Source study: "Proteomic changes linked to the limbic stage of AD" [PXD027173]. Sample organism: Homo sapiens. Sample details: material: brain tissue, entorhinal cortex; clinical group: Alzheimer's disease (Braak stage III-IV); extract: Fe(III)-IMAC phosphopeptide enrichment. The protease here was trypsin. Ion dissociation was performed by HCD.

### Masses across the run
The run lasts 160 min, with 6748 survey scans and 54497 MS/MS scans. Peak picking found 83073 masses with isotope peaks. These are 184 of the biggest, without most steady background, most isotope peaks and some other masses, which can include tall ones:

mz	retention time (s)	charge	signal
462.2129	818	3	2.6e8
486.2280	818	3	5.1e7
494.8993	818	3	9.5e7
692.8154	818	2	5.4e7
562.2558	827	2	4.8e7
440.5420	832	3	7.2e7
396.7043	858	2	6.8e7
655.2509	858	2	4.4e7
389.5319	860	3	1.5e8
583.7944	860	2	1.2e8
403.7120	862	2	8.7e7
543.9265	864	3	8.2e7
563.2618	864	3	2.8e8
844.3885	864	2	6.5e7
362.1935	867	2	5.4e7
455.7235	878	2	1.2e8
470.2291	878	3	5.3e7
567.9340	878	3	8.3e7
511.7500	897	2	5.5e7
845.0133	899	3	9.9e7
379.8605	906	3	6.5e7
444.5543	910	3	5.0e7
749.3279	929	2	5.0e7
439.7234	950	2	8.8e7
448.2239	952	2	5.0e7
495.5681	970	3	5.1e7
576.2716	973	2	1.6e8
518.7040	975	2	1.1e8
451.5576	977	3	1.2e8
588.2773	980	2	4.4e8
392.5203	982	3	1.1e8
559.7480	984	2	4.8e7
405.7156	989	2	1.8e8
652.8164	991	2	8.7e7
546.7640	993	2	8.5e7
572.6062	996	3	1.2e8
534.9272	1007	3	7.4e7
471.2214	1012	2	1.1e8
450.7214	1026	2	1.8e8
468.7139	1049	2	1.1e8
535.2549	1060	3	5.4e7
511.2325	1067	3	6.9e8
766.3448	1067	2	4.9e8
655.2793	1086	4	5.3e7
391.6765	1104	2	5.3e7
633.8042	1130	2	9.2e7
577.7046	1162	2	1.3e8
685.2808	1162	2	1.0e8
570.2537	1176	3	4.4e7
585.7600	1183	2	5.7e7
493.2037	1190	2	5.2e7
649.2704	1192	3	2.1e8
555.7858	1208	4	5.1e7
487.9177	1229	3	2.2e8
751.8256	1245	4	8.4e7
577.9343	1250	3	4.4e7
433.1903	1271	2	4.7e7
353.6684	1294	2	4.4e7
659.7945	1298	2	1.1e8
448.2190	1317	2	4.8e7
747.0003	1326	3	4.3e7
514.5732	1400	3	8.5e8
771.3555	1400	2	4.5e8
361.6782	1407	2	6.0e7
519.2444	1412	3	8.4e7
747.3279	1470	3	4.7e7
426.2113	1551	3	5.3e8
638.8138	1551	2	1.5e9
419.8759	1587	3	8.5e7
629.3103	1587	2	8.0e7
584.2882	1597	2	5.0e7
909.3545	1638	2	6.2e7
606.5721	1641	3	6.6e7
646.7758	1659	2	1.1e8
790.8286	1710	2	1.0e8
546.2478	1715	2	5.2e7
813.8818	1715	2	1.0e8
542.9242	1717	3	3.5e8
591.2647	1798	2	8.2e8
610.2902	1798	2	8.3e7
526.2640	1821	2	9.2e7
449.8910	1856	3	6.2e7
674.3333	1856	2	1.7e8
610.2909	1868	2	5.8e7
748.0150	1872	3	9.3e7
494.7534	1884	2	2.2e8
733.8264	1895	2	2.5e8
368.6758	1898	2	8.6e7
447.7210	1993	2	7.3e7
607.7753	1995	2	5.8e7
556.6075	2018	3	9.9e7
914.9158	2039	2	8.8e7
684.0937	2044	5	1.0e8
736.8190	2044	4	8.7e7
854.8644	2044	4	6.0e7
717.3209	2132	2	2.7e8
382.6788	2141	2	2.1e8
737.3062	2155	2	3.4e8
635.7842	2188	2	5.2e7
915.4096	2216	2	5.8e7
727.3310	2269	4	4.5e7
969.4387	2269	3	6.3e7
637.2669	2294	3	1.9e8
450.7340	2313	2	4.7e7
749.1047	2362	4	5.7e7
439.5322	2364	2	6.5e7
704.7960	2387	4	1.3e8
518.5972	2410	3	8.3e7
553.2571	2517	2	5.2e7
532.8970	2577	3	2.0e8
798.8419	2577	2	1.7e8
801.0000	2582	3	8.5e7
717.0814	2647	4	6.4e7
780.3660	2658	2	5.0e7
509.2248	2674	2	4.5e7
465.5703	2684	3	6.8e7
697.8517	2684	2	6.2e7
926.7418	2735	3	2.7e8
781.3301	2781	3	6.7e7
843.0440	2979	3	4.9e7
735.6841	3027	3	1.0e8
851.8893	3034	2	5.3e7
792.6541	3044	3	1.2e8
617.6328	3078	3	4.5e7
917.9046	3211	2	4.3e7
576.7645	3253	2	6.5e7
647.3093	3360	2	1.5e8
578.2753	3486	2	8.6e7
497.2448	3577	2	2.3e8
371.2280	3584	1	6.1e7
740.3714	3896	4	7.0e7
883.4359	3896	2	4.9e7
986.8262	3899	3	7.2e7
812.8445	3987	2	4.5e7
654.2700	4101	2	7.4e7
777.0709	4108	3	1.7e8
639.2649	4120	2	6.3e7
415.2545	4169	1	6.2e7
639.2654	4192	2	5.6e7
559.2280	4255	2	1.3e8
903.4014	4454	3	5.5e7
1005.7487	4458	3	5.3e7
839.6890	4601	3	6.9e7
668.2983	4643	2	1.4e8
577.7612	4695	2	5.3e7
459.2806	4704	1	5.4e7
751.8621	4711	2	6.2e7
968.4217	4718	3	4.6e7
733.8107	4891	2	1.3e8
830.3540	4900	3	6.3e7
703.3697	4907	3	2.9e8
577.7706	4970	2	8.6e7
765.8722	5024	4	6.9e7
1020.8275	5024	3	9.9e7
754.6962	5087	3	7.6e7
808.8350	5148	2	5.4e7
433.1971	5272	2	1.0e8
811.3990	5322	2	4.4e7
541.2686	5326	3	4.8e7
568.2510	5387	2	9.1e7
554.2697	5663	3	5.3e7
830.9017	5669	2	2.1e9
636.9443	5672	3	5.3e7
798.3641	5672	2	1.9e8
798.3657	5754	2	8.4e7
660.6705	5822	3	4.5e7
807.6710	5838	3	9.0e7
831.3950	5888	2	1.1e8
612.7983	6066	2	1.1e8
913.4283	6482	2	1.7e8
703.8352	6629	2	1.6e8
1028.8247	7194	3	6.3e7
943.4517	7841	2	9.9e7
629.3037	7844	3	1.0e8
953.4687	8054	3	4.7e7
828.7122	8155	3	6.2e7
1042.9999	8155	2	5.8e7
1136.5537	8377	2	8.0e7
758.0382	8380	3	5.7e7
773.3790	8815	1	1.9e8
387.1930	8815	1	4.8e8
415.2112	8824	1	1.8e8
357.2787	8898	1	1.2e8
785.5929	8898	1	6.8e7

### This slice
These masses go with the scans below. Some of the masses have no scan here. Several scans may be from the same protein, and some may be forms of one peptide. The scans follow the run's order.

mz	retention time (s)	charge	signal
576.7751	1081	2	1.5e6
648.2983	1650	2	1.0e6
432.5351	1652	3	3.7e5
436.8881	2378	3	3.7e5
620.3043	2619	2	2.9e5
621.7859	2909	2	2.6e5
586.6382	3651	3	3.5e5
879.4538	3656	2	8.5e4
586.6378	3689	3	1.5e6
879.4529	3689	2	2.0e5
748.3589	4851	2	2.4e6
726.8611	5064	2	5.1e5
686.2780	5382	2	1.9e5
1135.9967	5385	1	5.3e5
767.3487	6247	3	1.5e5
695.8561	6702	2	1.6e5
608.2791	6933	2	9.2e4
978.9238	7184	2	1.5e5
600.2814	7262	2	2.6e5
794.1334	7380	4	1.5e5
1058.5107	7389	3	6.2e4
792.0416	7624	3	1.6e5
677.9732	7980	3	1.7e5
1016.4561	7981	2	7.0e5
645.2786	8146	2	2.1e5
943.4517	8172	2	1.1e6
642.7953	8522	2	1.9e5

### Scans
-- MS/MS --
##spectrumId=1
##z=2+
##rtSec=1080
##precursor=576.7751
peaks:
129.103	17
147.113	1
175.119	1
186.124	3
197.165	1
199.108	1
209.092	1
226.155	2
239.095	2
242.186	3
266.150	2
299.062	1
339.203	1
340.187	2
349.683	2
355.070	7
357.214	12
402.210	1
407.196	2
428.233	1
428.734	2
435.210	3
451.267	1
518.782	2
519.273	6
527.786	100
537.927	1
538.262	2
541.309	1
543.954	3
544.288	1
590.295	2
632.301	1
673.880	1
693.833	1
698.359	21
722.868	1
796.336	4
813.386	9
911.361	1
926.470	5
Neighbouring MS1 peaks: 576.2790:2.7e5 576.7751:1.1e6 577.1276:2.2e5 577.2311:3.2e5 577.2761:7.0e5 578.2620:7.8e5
Peak identities:
527.786  prec-98(2+)
698.359  y7-98
357.214  b3
813.386  y8-98
926.470  y9-98
796.336  y7
242.186  b2
349.683  y7-98(2+)
340.187  b3-17
407.196  y8-98(2+)
402.210  y4-98
175.119  y1
339.203  b3-18
911.361  y8
Proposed peptides: {"KLDPAQS[Phospho]ASR": "toss-up, 55%", "KLDPAQSAS[Phospho]R": "toss-up, 40%"}
Localization is not certain.
Source protein: Spectrin alpha chain, non-erythrocytic 1 (SPTAN1, Q13813)

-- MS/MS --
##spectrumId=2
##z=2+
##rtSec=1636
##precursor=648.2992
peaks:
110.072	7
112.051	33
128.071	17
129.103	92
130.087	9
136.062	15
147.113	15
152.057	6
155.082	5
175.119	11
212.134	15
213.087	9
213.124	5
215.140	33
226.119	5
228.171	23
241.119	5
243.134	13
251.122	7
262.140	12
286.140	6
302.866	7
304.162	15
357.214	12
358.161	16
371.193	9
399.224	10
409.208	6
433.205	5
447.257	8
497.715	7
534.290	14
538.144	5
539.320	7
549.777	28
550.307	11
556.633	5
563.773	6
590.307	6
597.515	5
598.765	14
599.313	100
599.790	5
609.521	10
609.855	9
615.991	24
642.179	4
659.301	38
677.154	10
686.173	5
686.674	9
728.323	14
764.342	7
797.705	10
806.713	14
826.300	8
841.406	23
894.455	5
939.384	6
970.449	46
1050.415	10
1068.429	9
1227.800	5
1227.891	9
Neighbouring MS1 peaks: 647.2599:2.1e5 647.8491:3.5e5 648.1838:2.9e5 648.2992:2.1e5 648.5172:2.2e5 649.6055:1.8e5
Peak identities:
599.313  prec-98(2+)
970.449  y8-98
659.301  y5
215.140  internal EL-28
549.777  y9-98(2+)
228.171  b2
841.406  y7-98
304.162  y2
598.765  y9(2+)
728.323  y6-98
243.134  internal EL
357.214  b3
175.119  y1
1050.415  y8-18
1068.429  y8
826.300  y6
539.320  b5-98
939.384  y7
433.205  y3
894.455  b8-98
Proposed peptides: {"VKELS[Phospho]PEEER": "near certain, 99%"}
Source protein: Glycogenin-2 (GYG2, O15488)

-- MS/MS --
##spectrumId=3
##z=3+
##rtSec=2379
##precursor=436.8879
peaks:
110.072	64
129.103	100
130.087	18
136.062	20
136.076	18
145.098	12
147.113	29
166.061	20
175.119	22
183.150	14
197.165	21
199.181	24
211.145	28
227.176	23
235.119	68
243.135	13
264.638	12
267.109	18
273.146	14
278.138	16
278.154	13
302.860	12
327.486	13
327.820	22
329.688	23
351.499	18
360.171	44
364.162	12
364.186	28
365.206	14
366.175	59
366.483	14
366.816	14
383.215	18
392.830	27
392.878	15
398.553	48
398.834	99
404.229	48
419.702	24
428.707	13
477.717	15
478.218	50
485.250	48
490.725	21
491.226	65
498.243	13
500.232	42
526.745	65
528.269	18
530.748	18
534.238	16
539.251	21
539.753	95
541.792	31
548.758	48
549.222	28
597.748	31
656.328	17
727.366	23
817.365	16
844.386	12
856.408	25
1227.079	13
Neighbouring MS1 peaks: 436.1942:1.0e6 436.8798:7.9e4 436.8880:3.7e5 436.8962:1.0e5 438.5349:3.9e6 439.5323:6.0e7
Peak identities: no ion series assigned
Proposed peptides: not identified

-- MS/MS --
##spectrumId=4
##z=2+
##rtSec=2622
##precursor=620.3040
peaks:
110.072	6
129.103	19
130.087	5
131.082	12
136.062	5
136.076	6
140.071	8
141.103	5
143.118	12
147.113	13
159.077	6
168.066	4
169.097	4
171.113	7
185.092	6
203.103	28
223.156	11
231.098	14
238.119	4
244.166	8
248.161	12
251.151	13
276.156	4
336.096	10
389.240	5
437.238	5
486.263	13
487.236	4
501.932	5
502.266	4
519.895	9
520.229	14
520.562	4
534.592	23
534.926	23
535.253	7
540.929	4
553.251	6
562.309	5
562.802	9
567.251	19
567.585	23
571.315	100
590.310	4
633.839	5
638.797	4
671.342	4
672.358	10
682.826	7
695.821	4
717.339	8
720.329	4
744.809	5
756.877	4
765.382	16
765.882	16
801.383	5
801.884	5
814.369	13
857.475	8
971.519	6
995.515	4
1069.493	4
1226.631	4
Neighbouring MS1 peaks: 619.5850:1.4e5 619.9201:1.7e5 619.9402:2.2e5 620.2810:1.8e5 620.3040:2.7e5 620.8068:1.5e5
Peak identities:
571.315  prec-98(2+)
129.103  y1-18
147.113  y1
143.118  a2
672.358  y6-98
857.475  y8-98
535.253  y9(2+)
171.113  b2
971.519  y9-98
389.240  y3
130.087  y1-17
276.156  y2
995.515  b10-98
1069.493  y9
487.236  y4-17
Proposed peptides: {"GLNGKVS[Phospho]DLEK": "near certain, 99%"}
Source protein: Spectrin alpha chain, non-erythrocytic 1 (SPTAN1, Q13813)

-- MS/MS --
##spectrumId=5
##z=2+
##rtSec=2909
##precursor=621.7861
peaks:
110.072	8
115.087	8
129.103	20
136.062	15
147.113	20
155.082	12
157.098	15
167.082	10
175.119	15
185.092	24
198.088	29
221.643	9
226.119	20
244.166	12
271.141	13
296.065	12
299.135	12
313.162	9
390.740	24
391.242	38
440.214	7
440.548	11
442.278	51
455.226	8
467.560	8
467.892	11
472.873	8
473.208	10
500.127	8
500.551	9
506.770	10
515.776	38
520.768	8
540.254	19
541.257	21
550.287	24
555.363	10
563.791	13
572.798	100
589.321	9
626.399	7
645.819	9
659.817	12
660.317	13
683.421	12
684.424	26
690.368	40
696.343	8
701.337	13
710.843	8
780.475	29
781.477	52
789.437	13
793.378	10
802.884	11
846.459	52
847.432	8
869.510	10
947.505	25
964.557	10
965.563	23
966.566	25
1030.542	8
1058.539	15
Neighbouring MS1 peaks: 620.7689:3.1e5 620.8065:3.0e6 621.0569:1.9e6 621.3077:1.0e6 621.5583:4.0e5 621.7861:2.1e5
Peak identities:
572.798  prec-98(2+)
846.459  y8
690.368  y6
515.776  y10-98(2+)
198.088  b2-98
947.505  y9
129.103  y1-18
147.113  y1
789.437  y7
299.135  b3-98
296.065  b2
589.321  y5
1030.542  y10-98
455.226  b5-98
Proposed peptides: {"NT[Phospho]TGVTEEALK": "near certain, 99%"}
Source protein: Spectrin alpha chain, non-erythrocytic 1 (SPTAN1, Q13813)

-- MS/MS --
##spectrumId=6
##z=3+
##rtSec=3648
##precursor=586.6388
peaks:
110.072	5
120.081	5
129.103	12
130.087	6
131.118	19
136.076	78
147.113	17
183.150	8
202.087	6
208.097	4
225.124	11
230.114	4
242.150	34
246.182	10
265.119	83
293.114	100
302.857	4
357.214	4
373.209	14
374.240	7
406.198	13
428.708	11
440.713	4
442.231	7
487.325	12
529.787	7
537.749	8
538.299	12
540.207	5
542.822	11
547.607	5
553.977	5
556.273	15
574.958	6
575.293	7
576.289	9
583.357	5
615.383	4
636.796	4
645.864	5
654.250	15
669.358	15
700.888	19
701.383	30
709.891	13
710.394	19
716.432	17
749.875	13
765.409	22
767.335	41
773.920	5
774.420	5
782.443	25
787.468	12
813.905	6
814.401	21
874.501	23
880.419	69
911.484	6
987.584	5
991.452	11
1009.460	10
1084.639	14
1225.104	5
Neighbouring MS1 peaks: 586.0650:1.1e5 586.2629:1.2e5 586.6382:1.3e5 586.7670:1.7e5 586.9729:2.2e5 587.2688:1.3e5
Peak identities:
242.150  b2
874.501  y8
814.401  y14-17(2+)
710.394  y13-98(2+) isotope
147.113  y1
716.432  y6
373.209  internal LSAT
1084.639  y10
709.891  y13-98(2+)
749.875  y13-18(2+)
129.103  y1-18
487.325  y4
787.468  y7
225.124  b2-17
542.822  y10(2+)
246.182  y2
576.289  b5-98
374.240  y3
813.905  y14-18(2+)
130.087  y1-17
987.584  y9
110.072  Imm-H
774.420  y14-98(2+) isotope
553.977  prec-98(3+)
645.864  y12-98(2+)
773.920  y14-98(2+)
615.383  y5
357.214  y3-17
Proposed peptides: {"LQQS[Phospho]HPLSATQIQVK": "near certain, 99%"}
Source protein: Spectrin alpha chain, non-erythrocytic 1 (SPTAN1, Q13813)

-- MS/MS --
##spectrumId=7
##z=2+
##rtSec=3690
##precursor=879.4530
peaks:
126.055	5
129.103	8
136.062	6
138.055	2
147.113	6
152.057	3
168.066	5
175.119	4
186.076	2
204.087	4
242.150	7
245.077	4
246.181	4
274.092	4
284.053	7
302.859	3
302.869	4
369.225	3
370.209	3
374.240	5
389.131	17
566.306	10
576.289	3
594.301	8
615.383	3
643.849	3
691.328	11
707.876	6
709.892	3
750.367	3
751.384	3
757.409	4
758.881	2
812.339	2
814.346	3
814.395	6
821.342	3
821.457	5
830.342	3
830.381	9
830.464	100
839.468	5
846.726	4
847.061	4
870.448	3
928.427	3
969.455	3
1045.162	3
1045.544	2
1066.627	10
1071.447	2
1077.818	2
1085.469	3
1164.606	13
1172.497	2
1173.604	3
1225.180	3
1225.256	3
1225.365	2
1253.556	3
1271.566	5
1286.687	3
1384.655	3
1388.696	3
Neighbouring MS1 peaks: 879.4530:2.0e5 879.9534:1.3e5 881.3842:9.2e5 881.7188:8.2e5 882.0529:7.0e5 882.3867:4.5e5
Same neutral mass as scan 6, in a different charge state. A modification may sit on another residue here, which would move the fragments between the two sites. Recurring here: scan 6's b2, y1, y2, y3 and y5.
Peak identities:
830.464  prec-98(2+)
1164.606  y10
1066.627  y10-98
566.306  a5
594.301  b5
129.103  y1-18
242.150  b2
147.113  y1
707.876  b13-98(2+)
814.395  y14-17(2+)
374.240  y3
246.181  y2
757.409  b14-98(2+)
370.209  b3
615.383  y5
870.448  prec-18(2+)
1384.655  b12
576.289  b5-18
1388.696  y12
709.892  y13-98(2+)
643.849  b12-98(2+)
1173.604  b11-98
750.367  y13-17(2+)
1286.687  b12-98
758.881  y13(2+)
1045.544  b10-98
Proposed peptides: {"LQQSHPLS[Phospho]ATQIQVK": "very likely, 85%", "LQQSHPLSAT[Phospho]QIQVK": "long shot, 15%"}
Localization is not certain.
Source protein: Spectrin alpha chain, non-erythrocytic 1 (SPTAN1, Q13813)

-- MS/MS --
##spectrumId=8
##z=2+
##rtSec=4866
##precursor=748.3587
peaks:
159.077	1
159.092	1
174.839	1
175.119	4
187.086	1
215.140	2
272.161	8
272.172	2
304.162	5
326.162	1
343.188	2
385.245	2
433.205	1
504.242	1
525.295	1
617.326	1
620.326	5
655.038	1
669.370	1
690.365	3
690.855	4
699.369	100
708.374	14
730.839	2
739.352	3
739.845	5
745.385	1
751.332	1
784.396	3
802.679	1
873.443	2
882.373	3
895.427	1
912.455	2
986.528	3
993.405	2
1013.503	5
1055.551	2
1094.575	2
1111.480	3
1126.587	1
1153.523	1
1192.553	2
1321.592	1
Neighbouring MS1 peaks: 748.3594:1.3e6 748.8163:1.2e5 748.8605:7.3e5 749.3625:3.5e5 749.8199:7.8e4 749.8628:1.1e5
Peak identities:
699.369  prec-98(2+)
304.162  y2
739.845  prec-17(2+)
175.119  y1
739.352  prec-18(2+)
986.528  y8
1192.553  b9
1055.551  y9-98
343.188  b2
1094.575  b9-98
873.443  y7
504.242  y4
326.162  b2-17
525.295  b4-98
745.385  y6
1153.523  y9
751.332  b5
617.326  y5
1321.592  b10
433.205  y3
159.092  Imm-W
Proposed peptides: {"WRS[Phospho]LQQLAEER": "near certain, 99%"}
Source protein: Spectrin alpha chain, non-erythrocytic 1 (SPTAN1, Q13813)

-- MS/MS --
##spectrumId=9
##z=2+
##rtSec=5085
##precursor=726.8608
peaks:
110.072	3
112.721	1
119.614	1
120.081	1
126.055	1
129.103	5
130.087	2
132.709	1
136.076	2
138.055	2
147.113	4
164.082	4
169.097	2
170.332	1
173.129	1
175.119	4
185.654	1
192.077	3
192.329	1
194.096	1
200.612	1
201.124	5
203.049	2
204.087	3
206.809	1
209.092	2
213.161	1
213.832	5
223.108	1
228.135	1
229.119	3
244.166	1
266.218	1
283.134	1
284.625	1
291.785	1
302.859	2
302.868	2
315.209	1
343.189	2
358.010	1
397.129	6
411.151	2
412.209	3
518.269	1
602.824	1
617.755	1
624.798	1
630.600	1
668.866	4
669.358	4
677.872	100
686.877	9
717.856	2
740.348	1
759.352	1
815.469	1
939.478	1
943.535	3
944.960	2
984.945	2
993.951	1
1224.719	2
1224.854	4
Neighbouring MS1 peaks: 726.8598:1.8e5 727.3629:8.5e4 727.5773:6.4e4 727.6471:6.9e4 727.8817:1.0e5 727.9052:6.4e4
Peak identities:
677.872  prec-98(2+)
175.119  y1
943.535  y9
412.209  b3-98
717.856  prec-18(2+)
343.189  b2
815.469  y8
518.269  y5
Proposed peptides: {"RWS[Phospho]QLLANSAAR": "very likely, 90%"}
Source protein: Spectrin alpha chain, non-erythrocytic 1 (SPTAN1, Q13813)

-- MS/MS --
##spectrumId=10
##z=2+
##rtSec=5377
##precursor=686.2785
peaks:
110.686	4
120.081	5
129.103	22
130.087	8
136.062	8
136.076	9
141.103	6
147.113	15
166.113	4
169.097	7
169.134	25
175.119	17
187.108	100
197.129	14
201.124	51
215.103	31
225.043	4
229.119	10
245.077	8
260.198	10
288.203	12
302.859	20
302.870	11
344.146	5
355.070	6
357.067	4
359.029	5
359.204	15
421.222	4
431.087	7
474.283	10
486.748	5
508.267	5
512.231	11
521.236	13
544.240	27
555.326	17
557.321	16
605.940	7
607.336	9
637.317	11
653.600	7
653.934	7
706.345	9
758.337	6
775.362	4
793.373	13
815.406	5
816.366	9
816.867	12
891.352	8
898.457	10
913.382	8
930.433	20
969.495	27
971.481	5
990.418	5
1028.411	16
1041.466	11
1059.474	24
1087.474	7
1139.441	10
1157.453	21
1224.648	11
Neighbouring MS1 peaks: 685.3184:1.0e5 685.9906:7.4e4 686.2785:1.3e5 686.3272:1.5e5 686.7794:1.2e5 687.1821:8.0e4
Peak identities:
187.108  a2
215.103  b2
1059.474  y8-98
1157.453  y8
930.433  y7-98
175.119  y1
1028.411  y7
557.321  y4-98
288.203  y2
474.283  y3
1139.441  y8-18
913.382  y6
344.146  b3
815.406  y6-98
Proposed peptides: {"DVEDEET[Phospho]WIR": "near certain, 99%"}
Source protein: Spectrin alpha chain, non-erythrocytic 1 (SPTAN1, Q13813)

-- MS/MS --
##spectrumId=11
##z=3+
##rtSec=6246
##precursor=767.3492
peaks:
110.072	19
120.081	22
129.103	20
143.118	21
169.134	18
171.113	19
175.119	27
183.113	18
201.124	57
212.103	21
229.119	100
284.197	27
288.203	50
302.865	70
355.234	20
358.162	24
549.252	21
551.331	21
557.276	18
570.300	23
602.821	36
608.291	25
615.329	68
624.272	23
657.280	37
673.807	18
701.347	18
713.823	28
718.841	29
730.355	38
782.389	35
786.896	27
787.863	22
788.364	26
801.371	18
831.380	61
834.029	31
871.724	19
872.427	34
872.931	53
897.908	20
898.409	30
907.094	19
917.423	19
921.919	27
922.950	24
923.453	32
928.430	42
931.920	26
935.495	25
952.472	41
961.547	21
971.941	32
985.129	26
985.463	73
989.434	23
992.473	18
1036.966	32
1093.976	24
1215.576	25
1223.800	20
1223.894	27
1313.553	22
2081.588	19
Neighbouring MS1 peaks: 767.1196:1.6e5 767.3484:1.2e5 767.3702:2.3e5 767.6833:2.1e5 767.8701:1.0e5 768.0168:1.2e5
Peak identities:
229.119  b2
201.124  a2
872.931  y16-98(2+) isotope
288.203  y2
730.355  y13-98(2+)
657.280  y11(2+)
872.427  y16-98(2+)
923.453  y17-98(2+) isotope
971.941  y17(2+)
713.823  y12(2+)
175.119  y1
786.896  y14-98(2+)
608.291  y11-98(2+)
1215.576  y11-98
922.950  y17-98(2+)
1093.976  y19(2+)
358.162  b3
120.081  Imm-F
1313.553  y11
110.072  Imm-H
Proposed peptides: {"LDETGNLMISEGHFAS[Phospho]ETIR": "likely, 75%", "LDETGNLMISEGHFASET[Phospho]IR": "long shot, 20%"}
Localization is not certain.
Source protein: Spectrin alpha chain, non-erythrocytic 1 (SPTAN1, Q13813)

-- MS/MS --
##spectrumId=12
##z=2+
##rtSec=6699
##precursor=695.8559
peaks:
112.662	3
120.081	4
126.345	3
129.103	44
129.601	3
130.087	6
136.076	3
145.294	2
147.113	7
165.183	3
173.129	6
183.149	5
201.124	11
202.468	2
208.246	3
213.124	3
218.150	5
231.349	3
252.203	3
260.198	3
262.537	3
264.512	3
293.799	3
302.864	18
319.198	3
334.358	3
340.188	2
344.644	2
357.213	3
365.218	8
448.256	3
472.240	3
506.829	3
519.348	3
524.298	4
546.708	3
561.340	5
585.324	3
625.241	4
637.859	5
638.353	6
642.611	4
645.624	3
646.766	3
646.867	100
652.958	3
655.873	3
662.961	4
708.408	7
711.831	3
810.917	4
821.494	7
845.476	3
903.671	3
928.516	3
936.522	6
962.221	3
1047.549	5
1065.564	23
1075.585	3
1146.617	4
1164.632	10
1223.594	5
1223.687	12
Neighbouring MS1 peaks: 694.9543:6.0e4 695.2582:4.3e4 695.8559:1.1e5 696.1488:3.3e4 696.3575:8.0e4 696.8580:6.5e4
Peak identities:
646.867  prec-98(2+)
129.103  y1-18
1065.564  y9-98
201.124  y2-17
1164.632  y10-98
365.218  y3
821.494  y7-98
708.408  y6-98
147.113  y1
130.087  y1-17
936.522  y8-98
561.340  y5-98
218.150  y2
1146.617  b10-98
120.081  Imm-F
472.240  b4
357.213  b3
928.516  b8-98
448.256  y4-98
1075.585  b9-98
845.476  b7
585.324  b5
340.188  b3-17
Proposed peptides: {"KVEDLFLT[Phospho]FAK": "near certain, 99%"}
Source protein: Spectrin alpha chain, non-erythrocytic 1 (SPTAN1, Q13813)

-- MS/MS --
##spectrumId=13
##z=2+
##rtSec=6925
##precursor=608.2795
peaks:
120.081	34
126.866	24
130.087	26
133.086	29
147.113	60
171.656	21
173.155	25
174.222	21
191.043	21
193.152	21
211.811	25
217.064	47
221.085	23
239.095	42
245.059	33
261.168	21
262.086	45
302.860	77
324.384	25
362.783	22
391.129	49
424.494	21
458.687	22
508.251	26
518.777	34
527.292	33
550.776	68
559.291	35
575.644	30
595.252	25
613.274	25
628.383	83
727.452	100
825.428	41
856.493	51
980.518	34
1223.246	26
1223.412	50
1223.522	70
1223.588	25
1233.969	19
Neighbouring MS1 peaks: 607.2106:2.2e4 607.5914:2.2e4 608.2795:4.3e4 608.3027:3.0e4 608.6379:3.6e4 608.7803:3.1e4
Peak identities:
727.452  y6-98
628.383  y5-98
147.113  y1
856.493  y7-98
391.129  b3
262.086  b2
825.428  y6
559.291  prec-98(2+)
245.059  b2-17
130.087  y1-17
613.274  y4
Proposed peptides: {"M[Oxidation]NEVIS[Phospho]LWK": "near certain, 99%"}
Source protein: Spectrin alpha chain, non-erythrocytic 1 (SPTAN1, Q13813)

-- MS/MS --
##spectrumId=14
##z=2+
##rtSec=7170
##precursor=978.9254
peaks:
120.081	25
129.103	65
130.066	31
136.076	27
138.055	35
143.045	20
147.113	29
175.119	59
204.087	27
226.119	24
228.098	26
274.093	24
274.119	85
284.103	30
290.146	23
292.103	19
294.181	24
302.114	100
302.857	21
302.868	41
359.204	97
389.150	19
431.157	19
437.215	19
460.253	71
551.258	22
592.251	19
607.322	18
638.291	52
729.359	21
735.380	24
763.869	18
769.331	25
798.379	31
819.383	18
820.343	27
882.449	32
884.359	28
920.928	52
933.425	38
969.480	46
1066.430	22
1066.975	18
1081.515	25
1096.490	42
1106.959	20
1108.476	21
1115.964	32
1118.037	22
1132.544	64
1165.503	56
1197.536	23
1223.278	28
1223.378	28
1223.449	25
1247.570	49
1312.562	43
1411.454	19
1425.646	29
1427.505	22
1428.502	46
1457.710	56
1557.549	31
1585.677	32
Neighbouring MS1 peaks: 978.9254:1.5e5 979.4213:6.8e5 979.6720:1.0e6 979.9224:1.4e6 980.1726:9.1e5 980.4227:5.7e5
Peak identities:
359.204  y3
460.253  y4
1132.544  y9
175.119  y1
1457.710  y12
1247.570  y10
969.480  y8
882.449  y7
136.076  Imm-Y
228.098  b3-18
120.081  Imm-F
735.380  y6
729.359  y12(2+)
607.322  y5
763.869  y13-98(2+)
Proposed peptides: {"ASSSS[Phospho]PLDYSFQFTPSR": "very likely, 90%"}
Source protein: Serine/threonine-protein kinase PAK 5 (PAK5, Q9P286)

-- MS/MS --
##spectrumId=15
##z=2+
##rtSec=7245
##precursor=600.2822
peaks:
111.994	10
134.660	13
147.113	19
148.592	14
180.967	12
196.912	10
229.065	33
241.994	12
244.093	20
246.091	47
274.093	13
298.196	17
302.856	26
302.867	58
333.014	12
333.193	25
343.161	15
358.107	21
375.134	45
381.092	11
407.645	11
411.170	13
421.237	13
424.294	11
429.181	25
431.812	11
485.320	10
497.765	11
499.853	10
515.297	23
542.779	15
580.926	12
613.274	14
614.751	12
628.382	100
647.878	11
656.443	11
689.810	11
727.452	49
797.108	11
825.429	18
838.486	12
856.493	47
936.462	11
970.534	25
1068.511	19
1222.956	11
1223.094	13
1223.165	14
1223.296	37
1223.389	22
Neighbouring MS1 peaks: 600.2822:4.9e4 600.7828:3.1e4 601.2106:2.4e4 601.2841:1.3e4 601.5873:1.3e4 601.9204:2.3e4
Compared with scan 13, the neutral mass is about 15.99 Da lighter. The peaks in common include scan 13's y1, y4 and y6. Moved by the same mass: that scan's b2 to 246.091, b3 to 375.134.
Peak identities:
628.382  y5-98
727.452  y6-98
856.493  y7-98
246.091  b2
375.134  b3
229.065  b2-17
970.534  y8-98
333.193  y2
515.297  y4-98
358.107  b3-17
244.093  internal NE
147.113  y1
1068.511  y8
825.429  y6
343.161  internal NEV
613.274  y4
936.462  y7-18
Proposed peptides: {"MNEVIS[Phospho]LWK": "near certain, 99%"}
Source protein: Spectrin alpha chain, non-erythrocytic 1 (SPTAN1, Q13813)

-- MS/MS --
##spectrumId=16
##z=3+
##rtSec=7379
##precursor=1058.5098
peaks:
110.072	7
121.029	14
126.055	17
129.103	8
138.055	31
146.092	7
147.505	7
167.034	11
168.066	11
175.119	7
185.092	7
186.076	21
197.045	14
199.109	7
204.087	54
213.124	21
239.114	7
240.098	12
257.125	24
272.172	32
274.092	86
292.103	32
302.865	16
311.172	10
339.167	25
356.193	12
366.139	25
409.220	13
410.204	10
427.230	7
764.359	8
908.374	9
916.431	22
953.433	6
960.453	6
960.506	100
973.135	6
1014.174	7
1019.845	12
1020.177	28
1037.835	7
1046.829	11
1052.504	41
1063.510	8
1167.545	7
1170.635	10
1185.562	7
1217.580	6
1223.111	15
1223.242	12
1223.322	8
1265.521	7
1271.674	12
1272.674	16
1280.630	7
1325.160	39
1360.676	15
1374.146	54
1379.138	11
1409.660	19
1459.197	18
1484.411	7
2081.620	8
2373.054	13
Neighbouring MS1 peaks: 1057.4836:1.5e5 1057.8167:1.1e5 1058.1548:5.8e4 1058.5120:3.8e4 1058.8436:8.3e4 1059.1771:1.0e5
Peak identities:
1374.146  y23(2+)
1052.504  prec-18(3+)
1325.160  y23-98(2+)
272.172  y2
339.167  b3-17
257.125  b2
1409.660  y24(2+)
1459.197  y25(2+)
1360.676  y24-98(2+)
409.220  b4-18
240.098  b2-17
356.193  b3
410.204  b4-17
239.114  b2-18
175.119  y1
427.230  b4
1167.545  y9-98
1280.630  y10-98
1265.521  y9
973.135  y25(3+)
1217.580  y20(2+)
Proposed peptides: {"QQVAPTDDETGKELVLALYDYQEKS[Phospho]PR": "very likely, 90%"}
Source protein: Spectrin alpha chain, non-erythrocytic 1 (SPTAN1, Q13813)

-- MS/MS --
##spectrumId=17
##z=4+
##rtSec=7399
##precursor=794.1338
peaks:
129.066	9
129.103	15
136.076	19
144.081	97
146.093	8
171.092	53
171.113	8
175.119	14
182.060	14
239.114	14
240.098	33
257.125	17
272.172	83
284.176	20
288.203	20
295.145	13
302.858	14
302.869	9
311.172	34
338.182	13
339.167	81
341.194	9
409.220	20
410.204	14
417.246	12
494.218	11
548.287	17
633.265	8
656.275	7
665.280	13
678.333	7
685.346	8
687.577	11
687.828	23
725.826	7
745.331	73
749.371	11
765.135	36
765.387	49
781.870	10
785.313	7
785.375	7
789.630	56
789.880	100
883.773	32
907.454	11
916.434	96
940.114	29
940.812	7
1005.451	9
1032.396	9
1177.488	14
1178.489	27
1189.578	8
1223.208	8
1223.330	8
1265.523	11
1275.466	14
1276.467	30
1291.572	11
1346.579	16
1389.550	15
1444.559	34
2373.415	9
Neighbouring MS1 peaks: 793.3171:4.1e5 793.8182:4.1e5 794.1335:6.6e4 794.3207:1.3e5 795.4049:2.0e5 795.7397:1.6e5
Same neutral mass as scan 16, at another charge and at about the same time. Shared peaks include scan 16's b2, y1, y2 and y9.
Peak identities:
789.880  prec-17(4+)
916.434  y23(3+)
272.172  y2
339.167  b3-17
789.630  prec-18(4+)
240.098  b2-17
940.114  y24(3+)
409.220  b4-18
136.076  Imm-Y
257.125  b2
410.204  b4-17
175.119  y1
239.114  b2-18
338.182  b3-18
1265.523  y9
494.218  y7(2+)
781.870  y12(2+)
341.194  y3-98
171.113  internal VA
633.265  y9(2+)
Proposed peptides: {"QQVAPTDDETGKELVLALYDYQEKS[Phospho]PR": "toss-up, 60%", "QQVAPTDDETGKELVLALYDY[Phospho]QEKSPR": "long shot, 15%", "QQVAPTDDETGKELVLALY[Phospho]DYQEKSPR": "long shot, 10%"}
Localization is not certain.
Source protein: Spectrin alpha chain, non-erythrocytic 1 (SPTAN1, Q13813)

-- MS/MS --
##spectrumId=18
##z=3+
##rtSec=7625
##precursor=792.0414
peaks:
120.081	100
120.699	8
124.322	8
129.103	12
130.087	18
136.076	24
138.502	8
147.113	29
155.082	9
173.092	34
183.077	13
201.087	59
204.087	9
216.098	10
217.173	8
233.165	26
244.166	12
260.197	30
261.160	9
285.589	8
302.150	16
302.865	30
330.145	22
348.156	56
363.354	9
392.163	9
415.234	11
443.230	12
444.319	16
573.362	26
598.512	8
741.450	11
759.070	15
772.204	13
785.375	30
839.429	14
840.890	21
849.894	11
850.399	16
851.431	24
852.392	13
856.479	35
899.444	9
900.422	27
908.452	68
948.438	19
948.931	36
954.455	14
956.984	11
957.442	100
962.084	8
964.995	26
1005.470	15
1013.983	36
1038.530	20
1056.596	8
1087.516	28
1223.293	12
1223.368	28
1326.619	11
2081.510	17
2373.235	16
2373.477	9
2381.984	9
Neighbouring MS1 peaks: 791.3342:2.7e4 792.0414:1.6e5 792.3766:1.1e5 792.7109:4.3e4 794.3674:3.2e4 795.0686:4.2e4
Peak identities:
957.442  y17(2+)
120.081  Imm-F
908.452  y17-98(2+)
201.087  b2
348.156  b3
1013.983  y18(2+)
948.931  y17-17(2+)
856.479  y8-98
173.092  a2
260.197  y2
785.375  y14(2+)
147.113  y1
1087.516  y19(2+)
900.422  y16(2+)
233.165  internal FL-28
573.362  y5
964.995  y18-98(2+)
851.431  y16-98(2+)
330.145  b3-18
840.890  y15-18(2+)
1038.530  y19-98(2+)
948.438  y17-18(2+)
130.087  y1-17
850.399  y15(2+) isotope
444.319  y4
1005.470  y18-17(2+)
954.455  y8
839.429  y7
852.392  b16-98(2+)
183.077  b2-18
443.230  b4-18
129.103  y1-18
849.894  y15(2+)
741.450  y7-98
1326.619  y12
216.098  internal NT
261.160  internal FL
1056.596  y10-98
Proposed peptides: {"EAFLNTEDKGDSLDS[Phospho]VEALIK": "near certain, 99%"}
Source protein: Spectrin alpha chain, non-erythrocytic 1 (SPTAN1, Q13813)

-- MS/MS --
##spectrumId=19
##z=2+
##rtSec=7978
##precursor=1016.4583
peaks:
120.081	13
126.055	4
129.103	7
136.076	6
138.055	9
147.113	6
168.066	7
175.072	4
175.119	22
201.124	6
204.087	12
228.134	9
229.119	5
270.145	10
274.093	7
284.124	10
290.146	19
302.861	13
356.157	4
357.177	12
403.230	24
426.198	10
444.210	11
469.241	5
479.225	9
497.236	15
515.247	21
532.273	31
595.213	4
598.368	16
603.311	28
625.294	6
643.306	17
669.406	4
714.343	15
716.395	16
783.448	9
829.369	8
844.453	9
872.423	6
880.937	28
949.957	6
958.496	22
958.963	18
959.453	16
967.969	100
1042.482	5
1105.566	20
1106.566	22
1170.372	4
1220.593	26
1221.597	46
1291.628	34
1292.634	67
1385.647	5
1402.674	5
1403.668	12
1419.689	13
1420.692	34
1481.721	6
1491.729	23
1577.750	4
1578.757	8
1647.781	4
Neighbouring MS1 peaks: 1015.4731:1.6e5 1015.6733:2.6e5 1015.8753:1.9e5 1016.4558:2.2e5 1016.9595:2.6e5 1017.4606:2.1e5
Peak identities:
1291.628  y11
532.273  y4
603.311  y5
1220.593  y10
403.230  y3
1106.566  y9 isotope
175.119  y1
958.496  y8
515.247  b6-98
1105.566  y9
290.146  y2
643.306  b7-98
716.395  y6
714.343  b8-98
120.081  Imm-F
1419.689  y12
357.177  b4-98
444.210  b5-98
270.145  b3-18
844.453  y7
829.369  b9-98
1402.674  b14-98
595.213  b6-18
175.072  b2
1577.750  y14
Proposed peptides: {"SSLS[Phospho]SAQADFNQLAELDR": "very likely, 85%", "S[Phospho]SLSSAQADFNQLAELDR": "long shot, 5%", "SS[Phospho]LSSAQADFNQLAELDR": "long shot, 5%"}
Localization is not certain.
Source protein: Spectrin alpha chain, non-erythrocytic 1 (SPTAN1, Q13813)

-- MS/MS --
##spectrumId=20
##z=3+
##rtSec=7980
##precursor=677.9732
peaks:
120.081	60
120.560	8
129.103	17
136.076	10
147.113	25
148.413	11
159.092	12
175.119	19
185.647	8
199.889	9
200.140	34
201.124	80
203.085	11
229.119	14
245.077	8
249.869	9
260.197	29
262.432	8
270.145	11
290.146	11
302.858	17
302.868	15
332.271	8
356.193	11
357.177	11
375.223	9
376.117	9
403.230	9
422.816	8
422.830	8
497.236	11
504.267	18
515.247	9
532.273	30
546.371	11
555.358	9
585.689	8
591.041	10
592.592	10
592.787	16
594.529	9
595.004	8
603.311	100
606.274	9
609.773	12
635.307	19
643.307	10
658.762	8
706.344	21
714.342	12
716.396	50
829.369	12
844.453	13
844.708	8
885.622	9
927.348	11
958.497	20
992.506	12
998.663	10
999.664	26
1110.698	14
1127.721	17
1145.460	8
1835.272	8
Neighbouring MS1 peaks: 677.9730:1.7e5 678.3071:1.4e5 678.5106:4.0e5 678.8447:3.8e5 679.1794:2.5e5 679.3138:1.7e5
Same neutral mass as scan 19, in a different charge state and at about the same time. A modification may sit on another residue here, which would move the fragments between the two sites. Recurring here: scan 19's y1, y2, y3, y4, y5, y6, y7 and y8.
Peak identities:
603.311  y5
120.081  Imm-F
716.396  y6
532.273  y4
958.497  y8
175.119  y1
844.453  y7
829.369  b9-98
714.342  b8-98
270.145  b3-98
927.348  b9
356.193  internal NQL
357.177  b4-98
290.146  y2
643.307  b7-98
403.230  y3
515.247  b6-98
Proposed peptides: {"S[Phospho]SLSSAQADFNQLAELDR": "toss-up, 50%", "SS[Phospho]LSSAQADFNQLAELDR": "long shot, 25%", "SSLS[Phospho]SAQADFNQLAELDR": "long shot, 20%"}
Localization is not certain.
Source protein: Spectrin alpha chain, non-erythrocytic 1 (SPTAN1, Q13813)

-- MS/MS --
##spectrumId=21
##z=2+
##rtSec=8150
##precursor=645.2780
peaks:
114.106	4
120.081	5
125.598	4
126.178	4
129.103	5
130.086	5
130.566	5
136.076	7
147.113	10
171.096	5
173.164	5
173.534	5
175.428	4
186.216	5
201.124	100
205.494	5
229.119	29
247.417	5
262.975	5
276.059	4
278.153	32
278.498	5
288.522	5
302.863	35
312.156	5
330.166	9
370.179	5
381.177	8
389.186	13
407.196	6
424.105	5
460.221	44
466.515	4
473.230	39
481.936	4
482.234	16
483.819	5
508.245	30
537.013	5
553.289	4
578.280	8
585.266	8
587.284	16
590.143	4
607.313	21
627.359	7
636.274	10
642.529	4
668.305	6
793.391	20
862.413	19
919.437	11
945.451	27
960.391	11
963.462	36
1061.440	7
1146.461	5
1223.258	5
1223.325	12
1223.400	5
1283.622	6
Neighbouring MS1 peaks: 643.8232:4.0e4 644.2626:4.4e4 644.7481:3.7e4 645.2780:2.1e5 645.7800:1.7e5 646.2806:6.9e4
Peak identities:
201.124  a2
963.462  y8-98
278.153  y2
508.245  y4
229.119  b2
607.313  y5
793.391  y6
862.413  y7-98
482.234  y8-98(2+)
389.186  y3-18
960.391  y7
147.113  y1
636.274  prec-18(2+)
330.166  b3
585.266  b5-98
1061.440  y8
407.196  y3
129.103  y1-18
312.156  b3-18
130.086  y1-17
Proposed peptides: {"DLTS[Phospho]WVTEMK": "near certain, 99%"}
Source protein: Spectrin alpha chain, non-erythrocytic 1 (SPTAN1, Q13813)

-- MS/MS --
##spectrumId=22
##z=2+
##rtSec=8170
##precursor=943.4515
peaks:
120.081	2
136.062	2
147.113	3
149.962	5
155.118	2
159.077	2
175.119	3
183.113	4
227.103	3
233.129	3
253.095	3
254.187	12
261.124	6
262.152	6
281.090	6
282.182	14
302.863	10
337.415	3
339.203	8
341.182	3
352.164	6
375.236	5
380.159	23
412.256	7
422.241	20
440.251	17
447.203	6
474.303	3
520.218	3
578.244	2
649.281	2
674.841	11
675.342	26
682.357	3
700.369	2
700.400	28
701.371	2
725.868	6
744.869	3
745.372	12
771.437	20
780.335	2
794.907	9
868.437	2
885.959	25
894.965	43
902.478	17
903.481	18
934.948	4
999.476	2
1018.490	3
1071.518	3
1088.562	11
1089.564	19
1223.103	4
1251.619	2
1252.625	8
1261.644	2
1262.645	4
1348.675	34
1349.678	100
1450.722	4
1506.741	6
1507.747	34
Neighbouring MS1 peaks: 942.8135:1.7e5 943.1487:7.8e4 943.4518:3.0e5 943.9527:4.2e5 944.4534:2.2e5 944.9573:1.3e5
Peak identities:
1348.675  y11
700.400  y6
380.159  b3
771.437  y7
903.481  y8 isotope
902.478  y8
440.251  b5-98
282.182  b3-98
674.841  y11(2+)
1088.562  y9
339.203  b4-98
281.090  b2
1506.741  y13
447.203  internal PYW
262.152  y2
352.164  a3
375.236  y3
183.113  b2-98
253.095  a2
175.119  y1
520.218  b5-18
744.869  y13-18(2+)
474.303  y4
1251.619  y10
649.281  internal PYWMA
700.369  b7-98
578.244  internal PYWM
780.335  b7-18
Proposed peptides: {"S[Phospho]LVGTPYWMAPEVISR": "near certain, 99%"}
Source protein: Serine/threonine-protein kinase PAK 5 (PAK5, Q9P286) (or a close relative)

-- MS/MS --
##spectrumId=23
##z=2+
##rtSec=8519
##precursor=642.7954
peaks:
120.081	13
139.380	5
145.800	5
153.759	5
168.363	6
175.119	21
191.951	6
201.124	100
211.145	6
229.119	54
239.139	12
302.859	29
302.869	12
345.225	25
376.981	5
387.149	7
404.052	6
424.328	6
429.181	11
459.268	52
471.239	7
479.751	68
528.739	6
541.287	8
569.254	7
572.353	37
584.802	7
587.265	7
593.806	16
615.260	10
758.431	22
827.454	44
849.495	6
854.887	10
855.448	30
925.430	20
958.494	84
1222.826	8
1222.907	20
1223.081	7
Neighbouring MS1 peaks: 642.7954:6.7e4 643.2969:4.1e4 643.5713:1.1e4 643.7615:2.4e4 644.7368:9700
Peak identities:
201.124  a2
958.494  y8-98
479.751  y8-98(2+)
229.119  b2
459.268  y4
827.454  y7-98
572.353  y5
345.225  y3
758.431  y6
175.119  y1
925.430  y7
593.806  prec-98(2+)
429.181  b4-98
615.260  b5-98
471.239  internal WING
528.739  y8(2+)
Proposed peptides: {"DLMS[Phospho]WINGIR": "near certain, 99%"}
Source protein: Spectrin alpha chain, non-erythrocytic 1 (SPTAN1, Q13813)

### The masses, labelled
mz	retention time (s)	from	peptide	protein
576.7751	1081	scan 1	KLDPAQS[Phospho]ASR (site uncertain)	SPTAN1
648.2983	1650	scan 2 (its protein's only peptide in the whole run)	VKELS[Phospho]PEEER	GYG2 (rests on one peptide)
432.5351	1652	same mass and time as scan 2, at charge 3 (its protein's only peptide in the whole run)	VKELS[Phospho]PEEER	GYG2 (rests on one peptide)
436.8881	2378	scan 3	no label	-
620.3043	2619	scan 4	GLNGKVS[Phospho]DLEK	SPTAN1
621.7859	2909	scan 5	NT[Phospho]TGVTEEALK	SPTAN1
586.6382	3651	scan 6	LQQS[Phospho]HPLSATQIQVK	SPTAN1
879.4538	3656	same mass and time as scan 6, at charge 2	LQQS[Phospho]HPLSATQIQVK	SPTAN1
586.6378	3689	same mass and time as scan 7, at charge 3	LQQSHPLS[Phospho]ATQIQVK (site uncertain)	SPTAN1
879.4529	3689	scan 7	LQQSHPLS[Phospho]ATQIQVK (site uncertain)	SPTAN1
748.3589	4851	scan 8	WRS[Phospho]LQQLAEER	SPTAN1
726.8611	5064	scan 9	RWS[Phospho]QLLANSAAR	SPTAN1
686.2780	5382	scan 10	DVEDEET[Phospho]WIR	SPTAN1
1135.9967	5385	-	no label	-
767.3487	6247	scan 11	LDETGNLMISEGHFAS[Phospho]ETIR (site uncertain)	SPTAN1
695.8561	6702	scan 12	KVEDLFLT[Phospho]FAK	SPTAN1
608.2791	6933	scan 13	M[Oxidation]NEVIS[Phospho]LWK	SPTAN1
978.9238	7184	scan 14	ASSSS[Phospho]PLDYSFQFTPSR	PAK5
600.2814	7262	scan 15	MNEVIS[Phospho]LWK	SPTAN1
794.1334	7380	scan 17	QQVAPTDDETGKELVLALYDYQEKS[Phospho]PR (site uncertain)	SPTAN1
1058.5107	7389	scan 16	QQVAPTDDETGKELVLALYDYQEKS[Phospho]PR	SPTAN1
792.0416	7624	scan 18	EAFLNTEDKGDSLDS[Phospho]VEALIK	SPTAN1
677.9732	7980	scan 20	S[Phospho]SLSSAQADFNQLAELDR (site uncertain)	SPTAN1
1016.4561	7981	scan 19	SSLS[Phospho]SAQADFNQLAELDR (site uncertain)	SPTAN1
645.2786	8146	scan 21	DLTS[Phospho]WVTEMK	SPTAN1
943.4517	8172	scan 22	S[Phospho]LVGTPYWMAPEVISR	PAK5 (or a close relative)
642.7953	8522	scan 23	DLMS[Phospho]WINGIR	SPTAN1

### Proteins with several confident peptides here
- Scans 1, 4, 5, 6, 7, 8, 9, 10, 11, 12, 13, 15, 16, 17, 18, 19, 20, 21 and 23: 15 peptides of Spectrin alpha chain, non-erythrocytic 1 (SPTAN1, Q13813). These scans cover residues 102-121, 321-335, 372-381, 653-661, 792-801, 958-984, 1023-1032, 1215-1225, 1350-1359, 1465-1485, 1953-1963, 2064-2075, 2088-2098, 2138-2155 and 2316-2326 of its 2472 residues.
- Scans 14 and 22: 2 peptides of Serine/threonine-protein kinase PAK 5 (PAK5, Q9P286). These scans cover residues 222-238 and 602-617 of its 719 residues. 1 of the peptides could also come from a close relative.